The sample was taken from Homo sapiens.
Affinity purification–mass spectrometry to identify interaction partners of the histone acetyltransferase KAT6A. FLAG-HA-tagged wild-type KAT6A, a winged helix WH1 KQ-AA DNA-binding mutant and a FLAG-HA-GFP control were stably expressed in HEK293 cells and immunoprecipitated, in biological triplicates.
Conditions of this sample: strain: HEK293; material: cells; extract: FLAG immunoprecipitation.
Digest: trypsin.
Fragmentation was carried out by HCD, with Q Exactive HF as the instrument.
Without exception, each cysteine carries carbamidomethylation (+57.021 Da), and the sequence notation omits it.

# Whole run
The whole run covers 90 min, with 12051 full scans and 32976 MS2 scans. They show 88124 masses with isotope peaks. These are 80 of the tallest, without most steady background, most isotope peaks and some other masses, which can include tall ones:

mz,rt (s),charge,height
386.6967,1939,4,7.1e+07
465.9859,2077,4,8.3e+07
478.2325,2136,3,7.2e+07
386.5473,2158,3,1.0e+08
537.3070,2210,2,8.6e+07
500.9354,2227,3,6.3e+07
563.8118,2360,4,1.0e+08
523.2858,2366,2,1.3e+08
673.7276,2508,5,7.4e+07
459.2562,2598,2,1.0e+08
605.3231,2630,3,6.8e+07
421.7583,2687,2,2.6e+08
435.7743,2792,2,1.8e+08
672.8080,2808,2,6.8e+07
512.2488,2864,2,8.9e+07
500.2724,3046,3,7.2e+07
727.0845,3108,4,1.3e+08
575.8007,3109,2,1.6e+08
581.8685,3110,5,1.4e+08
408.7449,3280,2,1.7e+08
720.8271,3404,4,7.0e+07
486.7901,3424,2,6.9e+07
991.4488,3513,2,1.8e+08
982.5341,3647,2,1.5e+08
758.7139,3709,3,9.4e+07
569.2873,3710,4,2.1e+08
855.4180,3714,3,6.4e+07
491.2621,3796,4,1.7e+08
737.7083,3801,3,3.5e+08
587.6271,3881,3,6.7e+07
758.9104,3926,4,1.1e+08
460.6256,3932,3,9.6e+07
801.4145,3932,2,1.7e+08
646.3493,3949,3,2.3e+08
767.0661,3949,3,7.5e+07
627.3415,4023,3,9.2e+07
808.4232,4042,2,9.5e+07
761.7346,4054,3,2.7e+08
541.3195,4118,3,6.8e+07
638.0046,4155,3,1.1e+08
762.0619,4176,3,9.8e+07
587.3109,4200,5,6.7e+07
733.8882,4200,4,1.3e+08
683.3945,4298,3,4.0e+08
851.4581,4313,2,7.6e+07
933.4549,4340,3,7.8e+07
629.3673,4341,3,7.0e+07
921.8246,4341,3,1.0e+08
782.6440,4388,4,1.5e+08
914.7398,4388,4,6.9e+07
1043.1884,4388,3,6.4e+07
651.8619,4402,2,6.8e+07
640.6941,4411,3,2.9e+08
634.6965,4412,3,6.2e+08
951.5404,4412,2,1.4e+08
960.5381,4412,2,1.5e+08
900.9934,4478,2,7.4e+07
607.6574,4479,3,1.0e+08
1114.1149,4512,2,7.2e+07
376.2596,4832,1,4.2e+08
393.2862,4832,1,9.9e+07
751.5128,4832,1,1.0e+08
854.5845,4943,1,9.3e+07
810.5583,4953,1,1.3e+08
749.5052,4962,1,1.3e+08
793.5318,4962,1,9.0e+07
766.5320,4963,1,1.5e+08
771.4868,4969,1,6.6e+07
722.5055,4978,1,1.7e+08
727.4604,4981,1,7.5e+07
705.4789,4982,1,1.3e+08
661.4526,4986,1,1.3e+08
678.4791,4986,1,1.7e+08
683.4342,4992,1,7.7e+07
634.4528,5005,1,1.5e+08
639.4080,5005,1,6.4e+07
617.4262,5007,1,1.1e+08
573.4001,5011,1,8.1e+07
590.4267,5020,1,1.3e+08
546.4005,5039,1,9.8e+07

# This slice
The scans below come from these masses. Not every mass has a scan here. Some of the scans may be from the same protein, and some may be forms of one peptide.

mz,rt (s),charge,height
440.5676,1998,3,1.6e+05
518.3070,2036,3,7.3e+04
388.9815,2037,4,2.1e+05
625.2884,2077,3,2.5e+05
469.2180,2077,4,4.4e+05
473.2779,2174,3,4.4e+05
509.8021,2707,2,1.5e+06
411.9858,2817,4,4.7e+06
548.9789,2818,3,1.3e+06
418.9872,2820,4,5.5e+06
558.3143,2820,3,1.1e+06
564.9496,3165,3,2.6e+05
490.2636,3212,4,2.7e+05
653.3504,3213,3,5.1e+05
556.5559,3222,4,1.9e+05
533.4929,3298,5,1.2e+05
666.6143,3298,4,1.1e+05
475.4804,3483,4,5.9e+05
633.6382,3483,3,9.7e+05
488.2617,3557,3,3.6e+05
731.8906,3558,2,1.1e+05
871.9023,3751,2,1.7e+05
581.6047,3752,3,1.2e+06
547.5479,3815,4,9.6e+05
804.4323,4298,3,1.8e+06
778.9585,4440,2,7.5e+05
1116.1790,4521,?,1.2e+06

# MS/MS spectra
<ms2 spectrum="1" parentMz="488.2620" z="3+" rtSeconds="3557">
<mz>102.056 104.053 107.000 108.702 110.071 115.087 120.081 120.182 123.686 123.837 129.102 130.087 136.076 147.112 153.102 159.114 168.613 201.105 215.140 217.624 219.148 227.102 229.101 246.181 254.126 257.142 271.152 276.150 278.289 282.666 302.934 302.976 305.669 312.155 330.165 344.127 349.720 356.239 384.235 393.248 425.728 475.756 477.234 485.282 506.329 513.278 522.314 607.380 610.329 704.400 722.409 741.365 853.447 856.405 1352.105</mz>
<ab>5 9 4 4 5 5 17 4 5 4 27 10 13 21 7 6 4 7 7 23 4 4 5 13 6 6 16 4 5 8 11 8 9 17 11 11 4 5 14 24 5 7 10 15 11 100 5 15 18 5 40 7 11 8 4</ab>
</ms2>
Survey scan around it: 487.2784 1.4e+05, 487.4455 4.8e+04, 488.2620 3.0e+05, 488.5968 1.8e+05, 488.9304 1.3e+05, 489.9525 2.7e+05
Marked peaks: 147.112 y1 +K, 246.181 y2 +V, 393.248 y3 +F, 506.329 y4 +I, 607.380 y5 +T, 722.409 y6 +D, 853.447 y7 +M, 475.756 y8^2 +P, 271.152 b2 +NR, 384.235 b3 +L, 513.278 b4 +E, 257.142 b4^2, 610.329 b5 +P, 305.669 b5^2, 741.365 b6 +M, 856.405 b7 +D, 129.102 y1-H2O, 130.087 y1-NH3, 704.400 y6-H2O, 254.126 b2-NH3, 356.239 a3, 485.282 a4, 201.105 internal-PM-CO, 215.140 internal-TI, 227.102 internal-EP, 229.101 internal-PM, 312.155 internal-DTI-H2O, 330.165 internal-DTI, 344.127 internal-PMD, 477.234 internal-DTIF, 102.056 immonium E, 104.053 immonium M, 120.081 immonium F
Candidates:
* NRLEPMDTIFVK (high)
Source protein: Rho GTPase-activating protein 21 (ARHGAP21, Q5T5U3)

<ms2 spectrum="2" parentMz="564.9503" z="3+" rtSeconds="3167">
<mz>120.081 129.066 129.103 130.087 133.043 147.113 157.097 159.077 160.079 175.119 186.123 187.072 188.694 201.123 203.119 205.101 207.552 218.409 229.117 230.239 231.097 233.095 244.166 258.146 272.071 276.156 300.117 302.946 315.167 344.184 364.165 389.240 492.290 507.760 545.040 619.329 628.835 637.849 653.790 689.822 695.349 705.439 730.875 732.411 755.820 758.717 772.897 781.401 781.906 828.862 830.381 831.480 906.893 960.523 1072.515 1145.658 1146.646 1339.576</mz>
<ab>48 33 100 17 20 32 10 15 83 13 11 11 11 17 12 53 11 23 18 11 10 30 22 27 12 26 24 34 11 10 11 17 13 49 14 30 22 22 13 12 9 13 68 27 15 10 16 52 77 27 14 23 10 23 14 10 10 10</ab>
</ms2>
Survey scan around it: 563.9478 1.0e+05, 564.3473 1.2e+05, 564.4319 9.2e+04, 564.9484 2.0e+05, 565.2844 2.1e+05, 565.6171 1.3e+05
Marked peaks: 147.113 y1 +K, 276.156 y2 +E, 389.240 y3 +I, 619.329 y5 +TE, 732.411 y6 +I, 831.480 y7 +V, 960.523 y8 +E, 1145.658 y10 +GK, 637.849 y11^2 +E, 730.875 y13^2 +GE, 781.401 y14^2 +T, 233.095 b2 +MT, 129.103 y1-H2O, 130.087 y1-NH3, 258.146 y2-H2O, 628.835 y11-H2O^2, 772.897 y14-NH3^2, 205.101 a2, 315.167 internal-EGK, 344.184 internal-ITE, 781.906 y14^2 13C
Candidates:
* MTGEEGKEVITEIEK (high)
Source protein: Telomere-associated protein RIF1 (RIF1, Q5UIP0)

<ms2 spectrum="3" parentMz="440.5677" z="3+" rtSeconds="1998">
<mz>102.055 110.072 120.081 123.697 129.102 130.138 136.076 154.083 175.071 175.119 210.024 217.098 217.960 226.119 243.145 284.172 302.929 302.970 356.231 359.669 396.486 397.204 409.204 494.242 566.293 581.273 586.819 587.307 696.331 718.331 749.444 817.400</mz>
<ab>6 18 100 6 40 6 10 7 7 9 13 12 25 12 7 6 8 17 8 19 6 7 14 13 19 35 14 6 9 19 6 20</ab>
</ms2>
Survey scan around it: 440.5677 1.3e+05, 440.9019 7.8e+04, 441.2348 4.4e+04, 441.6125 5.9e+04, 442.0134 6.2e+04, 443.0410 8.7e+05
Marked peaks: 175.119 y1 +R, 494.242 y4 +SMT, 581.273 y5 +S, 718.331 y6 +H, 359.669 y6^2, 817.400 y7 +V, 409.204 y7^2, 586.819 y10^2 +NKI, 243.145 b4-H2O^2, 175.071 internal-SS, 356.231 internal-NKI, 110.072 immonium H, 120.081 immonium F
Candidates:
* FNKIVHSSMTR (high)
Source protein: Serine/threonine-protein phosphatase PGAM5, mitochondrial (PGAM5, Q96HS1)

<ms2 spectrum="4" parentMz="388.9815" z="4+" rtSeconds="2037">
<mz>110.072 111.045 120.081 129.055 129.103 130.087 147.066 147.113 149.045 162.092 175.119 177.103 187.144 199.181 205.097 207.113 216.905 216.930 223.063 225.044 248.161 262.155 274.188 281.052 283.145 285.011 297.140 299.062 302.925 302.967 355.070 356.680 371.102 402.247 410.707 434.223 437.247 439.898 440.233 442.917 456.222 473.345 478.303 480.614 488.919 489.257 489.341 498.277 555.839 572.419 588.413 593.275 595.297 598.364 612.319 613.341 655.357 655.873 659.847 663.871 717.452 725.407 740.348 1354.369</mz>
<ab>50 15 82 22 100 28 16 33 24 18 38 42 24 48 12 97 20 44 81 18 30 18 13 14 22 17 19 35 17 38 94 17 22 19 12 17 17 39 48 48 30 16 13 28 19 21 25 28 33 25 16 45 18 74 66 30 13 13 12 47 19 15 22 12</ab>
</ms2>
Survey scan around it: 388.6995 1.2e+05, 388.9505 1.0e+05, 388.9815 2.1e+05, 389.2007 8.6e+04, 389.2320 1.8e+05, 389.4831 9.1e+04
Marked peaks: 147.113 y1 +K, 248.161 y2 +T, 489.341 y4 +LK, 588.413 y5 +V, 717.452 y6 +E, 555.839 y9^2 +HQK, 663.871 y11^2 +TD, 442.917 y11^3, 480.614 y12^3 +L, 129.103 y1-H2O, 130.087 y1-NH3, 478.303 y8-H2O^2, 655.357 y11-NH3^2, 199.181 a2, 110.072 immonium H
Candidates:
* ILTDHQKEVLKTK (high)
Source protein: Telomere-associated protein RIF1 (RIF1, Q5UIP0)

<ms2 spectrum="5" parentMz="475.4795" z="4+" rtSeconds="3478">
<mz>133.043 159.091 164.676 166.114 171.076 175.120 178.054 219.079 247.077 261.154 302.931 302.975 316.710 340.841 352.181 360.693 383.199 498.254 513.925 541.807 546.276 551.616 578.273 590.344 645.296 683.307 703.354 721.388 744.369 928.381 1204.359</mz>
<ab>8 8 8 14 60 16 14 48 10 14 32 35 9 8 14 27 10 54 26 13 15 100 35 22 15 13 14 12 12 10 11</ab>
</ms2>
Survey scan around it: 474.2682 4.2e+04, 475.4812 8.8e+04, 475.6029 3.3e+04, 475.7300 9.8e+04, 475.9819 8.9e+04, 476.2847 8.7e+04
Marked peaks: 175.120 y1 +R, 166.114 y2^2 +R, 360.693 y5^2 +PYE, 498.254 y8^2 +GFA, 578.273 y9^2 +C, 513.925 y12^3 +REV, 551.616 y13^3 +I, 247.077 b2 +DM, 645.296 b5 +IRE, 744.369 b6 +V, 703.354 y5-NH3, 352.181 y5-NH3^2, 219.079 a2, 133.043 immonium C(cam)
Candidates:
* DMIREVCGFAPYERR (high)
Source protein: Large ribosomal subunit protein eL36 (RPL36, Q9Y3U8)

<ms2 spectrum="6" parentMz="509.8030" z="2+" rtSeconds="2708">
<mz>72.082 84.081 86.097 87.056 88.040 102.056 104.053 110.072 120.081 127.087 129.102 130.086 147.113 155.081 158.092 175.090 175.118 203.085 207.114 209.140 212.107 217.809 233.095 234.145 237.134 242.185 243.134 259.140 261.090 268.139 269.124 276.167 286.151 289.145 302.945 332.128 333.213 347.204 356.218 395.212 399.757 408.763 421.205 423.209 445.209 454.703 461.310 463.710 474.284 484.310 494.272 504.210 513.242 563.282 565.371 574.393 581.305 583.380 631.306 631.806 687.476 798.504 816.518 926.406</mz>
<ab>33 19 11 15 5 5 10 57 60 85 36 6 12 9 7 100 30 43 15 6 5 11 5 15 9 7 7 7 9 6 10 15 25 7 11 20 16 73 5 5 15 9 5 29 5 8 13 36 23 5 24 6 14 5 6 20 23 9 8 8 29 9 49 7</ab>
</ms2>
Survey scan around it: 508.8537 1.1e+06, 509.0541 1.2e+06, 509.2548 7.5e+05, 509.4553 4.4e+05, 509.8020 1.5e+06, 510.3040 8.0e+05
Marked peaks: 147.113 y1 +K, 234.145 y2 +S, 333.213 y3 +V, 461.310 y4 +K, 574.393 y5 +L, 687.476 y6 +L, 816.518 y7 +E, 408.763 y7^2, 474.284 y8^2 +M, 203.085 b2 +AM, 332.128 b3 +E, 445.209 b4 +L, 129.102 y1-H2O, 130.086 y1-NH3, 798.504 y7-H2O, 399.757 y7-H2O^2, 175.090 a2, 356.218 internal-ELL, 484.310 internal-ELLK, 72.082 immonium V, 84.081 immonium K-NH3, 86.097 immonium L/I, 102.056 immonium E, 104.053 immonium M
Candidates:
* AMELLKVSK (high)
Source protein: Large ribosomal subunit protein eL36 (RPL36, Q9Y3U8)
Probably mixed in: ERHPGSFDVVHVKDANGNSFATR, 5+, precursor 508.85. Ions: 175.118 y1, 276.167 y2, 286.151 b2, 347.204 y3, 423.209 b3, 494.272 y4, 581.305 y5, 926.406 b8

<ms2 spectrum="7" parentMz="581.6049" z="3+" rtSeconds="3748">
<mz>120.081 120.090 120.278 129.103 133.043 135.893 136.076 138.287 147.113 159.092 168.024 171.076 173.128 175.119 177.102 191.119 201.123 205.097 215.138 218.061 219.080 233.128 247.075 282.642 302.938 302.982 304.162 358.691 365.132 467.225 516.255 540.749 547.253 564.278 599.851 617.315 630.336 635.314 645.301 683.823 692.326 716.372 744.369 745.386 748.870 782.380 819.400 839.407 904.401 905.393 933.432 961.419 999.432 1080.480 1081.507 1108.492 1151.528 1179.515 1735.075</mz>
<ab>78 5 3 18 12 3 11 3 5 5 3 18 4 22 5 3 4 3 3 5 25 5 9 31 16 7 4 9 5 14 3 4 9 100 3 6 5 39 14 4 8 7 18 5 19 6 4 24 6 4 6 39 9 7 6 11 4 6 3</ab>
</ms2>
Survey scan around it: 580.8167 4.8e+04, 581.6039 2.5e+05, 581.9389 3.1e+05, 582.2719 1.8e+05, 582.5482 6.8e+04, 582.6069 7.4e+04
Relative to scan 5, this peptide measures about 156.10 Da lighter. Recurring here: scan 5's b2, b5, b6 and y1. Moved by the same mass, divided by the ion's charge: scan 5's y5^2 to 282.642 (y4^2 here).
Marked peaks: 175.119 y1 +R, 304.162 y2 +E, 467.225 y3 +Y, 564.278 y4 +P, 282.642 y4^2, 635.314 y5 +A, 782.380 y6 +F, 839.407 y7 +G, 999.432 y8 +C, 692.326 y11^2 +REV, 748.870 y12^2 +I, 247.075 b2 +DM, 516.255 b4 +IR, 645.301 b5 +E, 744.369 b6 +V, 904.401 b7 +C, 961.419 b8 +G, 1108.492 b9 +F, 547.253 y4-NH3, 540.749 y9-H2O^2, 219.080 a2, 716.372 a6, 933.432 a8, 177.102 internal-GF-CO, 205.097 internal-GF, 218.061 internal-CG, 120.081 immonium F, 133.043 immonium C(cam), 136.076 immonium Y
Candidates:
* DMIREVCGFAPYER (high)
Source protein: Large ribosomal subunit protein eL36 (RPL36, Q9Y3U8)

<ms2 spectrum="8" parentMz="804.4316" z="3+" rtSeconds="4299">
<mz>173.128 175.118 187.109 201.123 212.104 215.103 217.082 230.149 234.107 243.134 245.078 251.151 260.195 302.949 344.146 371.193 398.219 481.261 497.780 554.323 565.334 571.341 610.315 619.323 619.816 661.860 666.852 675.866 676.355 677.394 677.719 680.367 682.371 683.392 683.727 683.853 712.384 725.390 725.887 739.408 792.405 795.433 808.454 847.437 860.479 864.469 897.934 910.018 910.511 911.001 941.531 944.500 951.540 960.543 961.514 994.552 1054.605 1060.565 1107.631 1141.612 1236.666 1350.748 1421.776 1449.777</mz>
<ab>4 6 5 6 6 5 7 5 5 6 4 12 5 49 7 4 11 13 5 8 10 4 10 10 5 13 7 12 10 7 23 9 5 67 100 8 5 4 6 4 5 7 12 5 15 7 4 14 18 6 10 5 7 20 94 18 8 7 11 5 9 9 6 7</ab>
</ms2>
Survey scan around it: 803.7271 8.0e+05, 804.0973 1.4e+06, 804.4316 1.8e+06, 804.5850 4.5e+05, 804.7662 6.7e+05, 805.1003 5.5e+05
Marked peaks: no assignments
Candidates: no peptide assigned

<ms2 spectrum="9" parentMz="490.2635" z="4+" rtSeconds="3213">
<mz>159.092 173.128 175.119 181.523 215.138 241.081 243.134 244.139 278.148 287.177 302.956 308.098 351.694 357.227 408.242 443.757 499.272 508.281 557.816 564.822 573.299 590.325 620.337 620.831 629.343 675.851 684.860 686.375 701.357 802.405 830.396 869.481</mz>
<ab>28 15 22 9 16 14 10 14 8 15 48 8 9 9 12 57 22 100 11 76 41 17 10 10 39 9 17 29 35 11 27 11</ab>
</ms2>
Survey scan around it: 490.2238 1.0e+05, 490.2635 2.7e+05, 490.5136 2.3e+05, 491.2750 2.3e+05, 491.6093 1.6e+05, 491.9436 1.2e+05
Marked peaks: 175.119 y1 +R, 287.177 y4^2 +LRE, 351.694 y5^2 +E, 408.242 y6^2 +L, 443.757 y7^2 +A, 508.281 y8^2 +E, 564.822 y9^2 +L, 629.343 y10^2 +E, 244.139 b2 +SR, 357.227 b3 +L, 573.299 b5 +SE, 701.357 b6 +Q, 830.396 b7 +E, 869.481 y7-NH3, 499.272 y8-H2O^2, 620.337 y10-H2O^2, 620.831 y10-NH3^2, 684.860 y11-NH3^2, 278.148 b5-H2O^2, 802.405 a7, 215.138 internal-EL-CO, 243.134 internal-EL
Candidates:
* SRLSEQELEALELRER (high)
Source protein: RNA-binding protein 5 (RBM5, P52756)

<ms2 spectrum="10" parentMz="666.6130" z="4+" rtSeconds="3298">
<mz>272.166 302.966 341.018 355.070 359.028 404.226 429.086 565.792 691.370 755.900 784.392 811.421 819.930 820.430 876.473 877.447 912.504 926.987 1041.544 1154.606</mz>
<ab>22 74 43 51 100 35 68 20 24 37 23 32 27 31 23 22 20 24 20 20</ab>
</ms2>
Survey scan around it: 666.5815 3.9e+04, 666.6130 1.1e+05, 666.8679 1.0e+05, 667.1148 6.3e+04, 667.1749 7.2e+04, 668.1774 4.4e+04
Marked peaks: 784.392 y7, 1041.544 y9 +EK, 1154.606 y10 +I, 691.370 y12^2 +NL, 755.900 y13^2 +E, 819.930 y14^2 +Q, 926.987 y16^2 +TL, 912.504 b8, 876.473 b15^2, 811.421 y14-NH3^2, 820.430 y14^2 13C
Candidates:
* QKLIAEQTLQENLIEKGSNLHEK (fairly high)
Source protein: Telomere-associated protein RIF1 (RIF1, Q5UIP0)

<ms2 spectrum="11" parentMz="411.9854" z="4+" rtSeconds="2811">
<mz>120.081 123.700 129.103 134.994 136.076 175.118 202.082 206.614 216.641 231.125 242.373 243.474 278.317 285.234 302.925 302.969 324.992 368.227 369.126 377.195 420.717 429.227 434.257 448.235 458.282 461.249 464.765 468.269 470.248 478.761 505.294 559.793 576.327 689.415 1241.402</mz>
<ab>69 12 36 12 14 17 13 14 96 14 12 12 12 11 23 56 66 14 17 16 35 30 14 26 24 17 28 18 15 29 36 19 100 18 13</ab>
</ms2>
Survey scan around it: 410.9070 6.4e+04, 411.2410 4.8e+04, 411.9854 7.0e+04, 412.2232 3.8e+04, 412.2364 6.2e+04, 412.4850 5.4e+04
Marked peaks: 434.257 y3 +MRK, 505.294 y4 +A, 576.327 y5 +A, 689.415 y6 +L, 429.227 b7^2, 478.761 b8^2 +V, 448.235 b12^3, 129.103 y1-H2O, 420.717 b7-NH3^2, 470.248 b8-NH3^2
Candidates:
* KREELSNVLAAMRK (fairly high)
Source protein: Large ribosomal subunit protein eL36 (RPL36, Q9Y3U8)

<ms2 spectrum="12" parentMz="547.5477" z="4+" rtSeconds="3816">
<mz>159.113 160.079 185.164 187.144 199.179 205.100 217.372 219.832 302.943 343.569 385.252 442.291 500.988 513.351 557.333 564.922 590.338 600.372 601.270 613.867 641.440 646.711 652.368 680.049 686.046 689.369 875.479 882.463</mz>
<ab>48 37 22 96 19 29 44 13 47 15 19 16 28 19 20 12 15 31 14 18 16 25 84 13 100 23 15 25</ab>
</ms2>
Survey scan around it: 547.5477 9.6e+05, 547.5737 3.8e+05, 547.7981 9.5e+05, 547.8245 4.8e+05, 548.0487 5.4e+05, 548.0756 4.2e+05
Marked peaks: 385.252 y3 +LPR, 513.351 y4 +K, 641.440 y5 +K, 442.291 y7^2 +IE, 557.333 y9^2 +TE, 613.867 y10^2 +I, 590.338 y15^3, 652.368 y17^3 +GE, 686.046 y18^3 +T, 205.100 a2
Candidates:
* MTGEEGKEVITEIEKKLPR (high)
Source protein: Telomere-associated protein RIF1 (RIF1, Q5UIP0)

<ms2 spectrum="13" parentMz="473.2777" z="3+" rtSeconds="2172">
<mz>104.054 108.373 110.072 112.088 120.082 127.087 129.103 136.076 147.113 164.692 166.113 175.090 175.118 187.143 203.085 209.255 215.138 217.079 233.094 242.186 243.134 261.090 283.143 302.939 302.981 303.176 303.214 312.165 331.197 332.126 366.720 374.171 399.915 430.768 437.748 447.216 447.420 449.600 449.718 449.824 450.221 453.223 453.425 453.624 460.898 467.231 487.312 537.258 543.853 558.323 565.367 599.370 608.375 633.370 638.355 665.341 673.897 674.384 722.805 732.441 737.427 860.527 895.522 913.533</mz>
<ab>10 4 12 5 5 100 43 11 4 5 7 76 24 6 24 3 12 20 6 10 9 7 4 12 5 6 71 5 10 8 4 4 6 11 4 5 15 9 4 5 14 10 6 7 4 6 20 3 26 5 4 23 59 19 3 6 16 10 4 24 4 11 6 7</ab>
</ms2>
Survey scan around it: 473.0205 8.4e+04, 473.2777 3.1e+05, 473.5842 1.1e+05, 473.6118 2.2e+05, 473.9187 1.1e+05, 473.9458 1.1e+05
Relative to scan 6, this peptide measures about 399.22 Da heavier. Recurring here: that scan's b2 and b3. Moved by the same mass, divided by the ion's charge: scan 6's y2 to 633.370 (y5 here), y3 to 732.441 (y6 here), y4 to 860.527 (y7 here), y7^2 to 608.375 (y10^2 here), y8^2 to 673.897 (y11^2 here).
Marked peaks: 175.118 y1 +R, 303.214 y2 +K, 633.370 y5 +SKD, 732.441 y6 +V, 366.720 y6^2, 860.527 y7 +K, 430.768 y7^2, 487.312 y8^2 +L, 543.853 y9^2 +L, 608.375 y10^2 +E, 673.897 y11^2 +M, 449.600 y11^3, 203.085 b2 +AM, 332.126 b3 +E, 599.370 y10-H2O^2, 175.090 a2, 215.138 internal-EL-CO, 233.094 internal-ME-CO, 242.186 internal-LK, 243.134 internal-EL, 261.090 internal-ME, 374.171 internal-MEL, 104.054 immonium M, 112.088 immonium R-NH3
Candidates:
* AMELLKVSKDKR (high)
Source protein: Large ribosomal subunit protein eL36 (RPL36, Q9Y3U8)

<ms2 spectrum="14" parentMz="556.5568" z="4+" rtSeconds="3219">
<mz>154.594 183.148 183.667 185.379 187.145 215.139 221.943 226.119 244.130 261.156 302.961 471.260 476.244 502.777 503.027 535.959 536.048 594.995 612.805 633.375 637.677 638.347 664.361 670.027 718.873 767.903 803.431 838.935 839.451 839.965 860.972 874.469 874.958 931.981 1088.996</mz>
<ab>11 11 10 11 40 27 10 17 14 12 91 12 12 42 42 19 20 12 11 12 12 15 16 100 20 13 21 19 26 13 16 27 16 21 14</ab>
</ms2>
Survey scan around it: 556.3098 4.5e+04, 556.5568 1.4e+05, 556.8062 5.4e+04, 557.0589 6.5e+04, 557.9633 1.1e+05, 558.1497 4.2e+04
Marked peaks: 261.156 y2 +NK, 638.347 b5, 244.130 y2-NH3
Candidates:
* MFVLFLCNLSLVPAAASKNK (low)
Source protein: Isoform 3 of Cell adhesion molecule 2 (CADM2, Q8N3J6-3), if the peptide is right

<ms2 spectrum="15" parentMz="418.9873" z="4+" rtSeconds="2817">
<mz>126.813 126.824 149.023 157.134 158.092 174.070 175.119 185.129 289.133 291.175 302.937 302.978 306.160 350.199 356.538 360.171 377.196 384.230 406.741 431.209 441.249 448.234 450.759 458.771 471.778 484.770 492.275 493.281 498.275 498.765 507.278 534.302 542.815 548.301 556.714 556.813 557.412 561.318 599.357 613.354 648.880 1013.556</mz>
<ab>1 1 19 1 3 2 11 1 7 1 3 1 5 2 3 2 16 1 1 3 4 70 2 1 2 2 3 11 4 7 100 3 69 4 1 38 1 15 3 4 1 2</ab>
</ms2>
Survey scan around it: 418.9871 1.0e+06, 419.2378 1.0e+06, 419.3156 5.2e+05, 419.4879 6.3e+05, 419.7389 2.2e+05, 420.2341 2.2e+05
Marked peaks: 175.119 y1 +R, 306.160 y2 +M, 377.196 y3 +A, 448.234 y4 +A, 561.318 y5 +L, 350.199 b5^2, 406.741 b6^2 +L, 1013.556 b8 +SN, 507.278 b8^2, 556.813 b9^2 +V, 613.354 b10^2 +L, 648.880 b11^2 +A, 158.092 y1-NH3, 289.133 y2-NH3, 360.171 y3-NH3, 431.209 y4-NH3, 441.249 b7-H2O^2, 498.275 b8-H2O^2, 498.765 b8-NH3^2, 548.301 b9-NH3^2, 157.134 internal-LA-CO, 185.129 internal-LA
Candidates:
* RKREELSNVLAAMR (high)
Source protein: Large ribosomal subunit protein eL36 (RPL36, Q9Y3U8)

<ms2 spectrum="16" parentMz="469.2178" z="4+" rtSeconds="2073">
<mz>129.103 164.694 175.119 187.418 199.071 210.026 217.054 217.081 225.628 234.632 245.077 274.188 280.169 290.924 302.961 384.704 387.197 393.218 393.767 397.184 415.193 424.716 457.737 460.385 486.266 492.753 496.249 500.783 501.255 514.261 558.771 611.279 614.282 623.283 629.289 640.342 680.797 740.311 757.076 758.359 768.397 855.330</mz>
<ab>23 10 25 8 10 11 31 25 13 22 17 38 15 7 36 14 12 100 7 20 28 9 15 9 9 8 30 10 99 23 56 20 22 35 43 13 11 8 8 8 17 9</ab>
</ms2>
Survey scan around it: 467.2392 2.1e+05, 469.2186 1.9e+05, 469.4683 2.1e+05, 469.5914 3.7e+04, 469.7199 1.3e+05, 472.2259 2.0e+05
Marked peaks: 175.119 y1 +R, 274.188 y2 +V, 280.169 y4^2 +RE, 393.218 y6^2 +PE, 457.737 y7^2 +E, 501.255 y8^2 +S, 558.771 y9^2 +D, 623.283 y10^2 +E, 680.797 y11^2 +D, 415.193 b3 +ERE, 514.261 b4 +V, 629.289 b5 +D, 768.397 y6-NH3, 384.704 y6-NH3^2, 614.282 y10-H2O^2, 397.184 b3-H2O, 496.249 b4-H2O, 611.279 b5-H2O, 740.311 b6-H2O, 387.197 a3, 486.266 a4, 199.071 internal-SE-H2O, 217.081 internal-SE, 245.077 internal-DE
Candidates:
* EREVDEDSEPEREVR (high)
Source protein: Ubiquitin carboxyl-terminal hydrolase 39 (USP39, Q53GS9)

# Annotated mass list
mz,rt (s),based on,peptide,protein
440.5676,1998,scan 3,FNKIVHSSMTR,PGAM5
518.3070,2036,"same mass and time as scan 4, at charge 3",ILTDHQKEVLKTK,RIF1
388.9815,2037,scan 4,ILTDHQKEVLKTK,RIF1
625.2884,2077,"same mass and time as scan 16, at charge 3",EREVDEDSEPEREVR,USP39
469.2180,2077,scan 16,EREVDEDSEPEREVR,USP39
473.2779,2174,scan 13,AMELLKVSKDKR,RPL36
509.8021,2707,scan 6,AMELLKVSK,RPL36
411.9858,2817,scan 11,KREELSNVLAAMRK,RPL36
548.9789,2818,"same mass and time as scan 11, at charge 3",KREELSNVLAAMRK,RPL36
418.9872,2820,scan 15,RKREELSNVLAAMR,RPL36
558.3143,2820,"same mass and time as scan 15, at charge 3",RKREELSNVLAAMR,RPL36
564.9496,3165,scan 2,MTGEEGKEVITEIEK,RIF1
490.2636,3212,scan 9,SRLSEQELEALELRER,RBM5
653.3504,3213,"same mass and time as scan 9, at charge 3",SRLSEQELEALELRER,RBM5
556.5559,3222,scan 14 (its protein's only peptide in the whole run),MFVLFLCNLSLVPAAASKNK (uncertain),"CADM2, if the peptide is right (rests on one peptide)"
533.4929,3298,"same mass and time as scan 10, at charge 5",QKLIAEQTLQENLIEKGSNLHEK,RIF1
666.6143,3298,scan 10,QKLIAEQTLQENLIEKGSNLHEK,RIF1
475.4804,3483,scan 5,DMIREVCGFAPYERR,RPL36
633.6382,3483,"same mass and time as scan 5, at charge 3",DMIREVCGFAPYERR,RPL36
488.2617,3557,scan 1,NRLEPMDTIFVK,ARHGAP21
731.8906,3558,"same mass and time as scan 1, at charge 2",NRLEPMDTIFVK,ARHGAP21
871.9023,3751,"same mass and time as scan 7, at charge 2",DMIREVCGFAPYER,RPL36
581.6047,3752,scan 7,DMIREVCGFAPYER,RPL36
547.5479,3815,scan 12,MTGEEGKEVITEIEKKLPR,RIF1
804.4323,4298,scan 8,no label,-
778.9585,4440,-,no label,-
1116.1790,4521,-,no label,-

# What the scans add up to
- Scans 2, 4, 10 and 12: 4 peptides of Telomere-associated protein RIF1 (RIF1, Q5UIP0). These scans cover residues 37-55, 1063-1075 and 1466-1488 of its 2472 residues.
- Scans 5, 6, 7, 11, 13 and 15: 6 peptides of Large ribosomal subunit protein eL36 (RPL36, Q9Y3U8). These scans cover residues 42-68 and 85-99 of its 105 residues.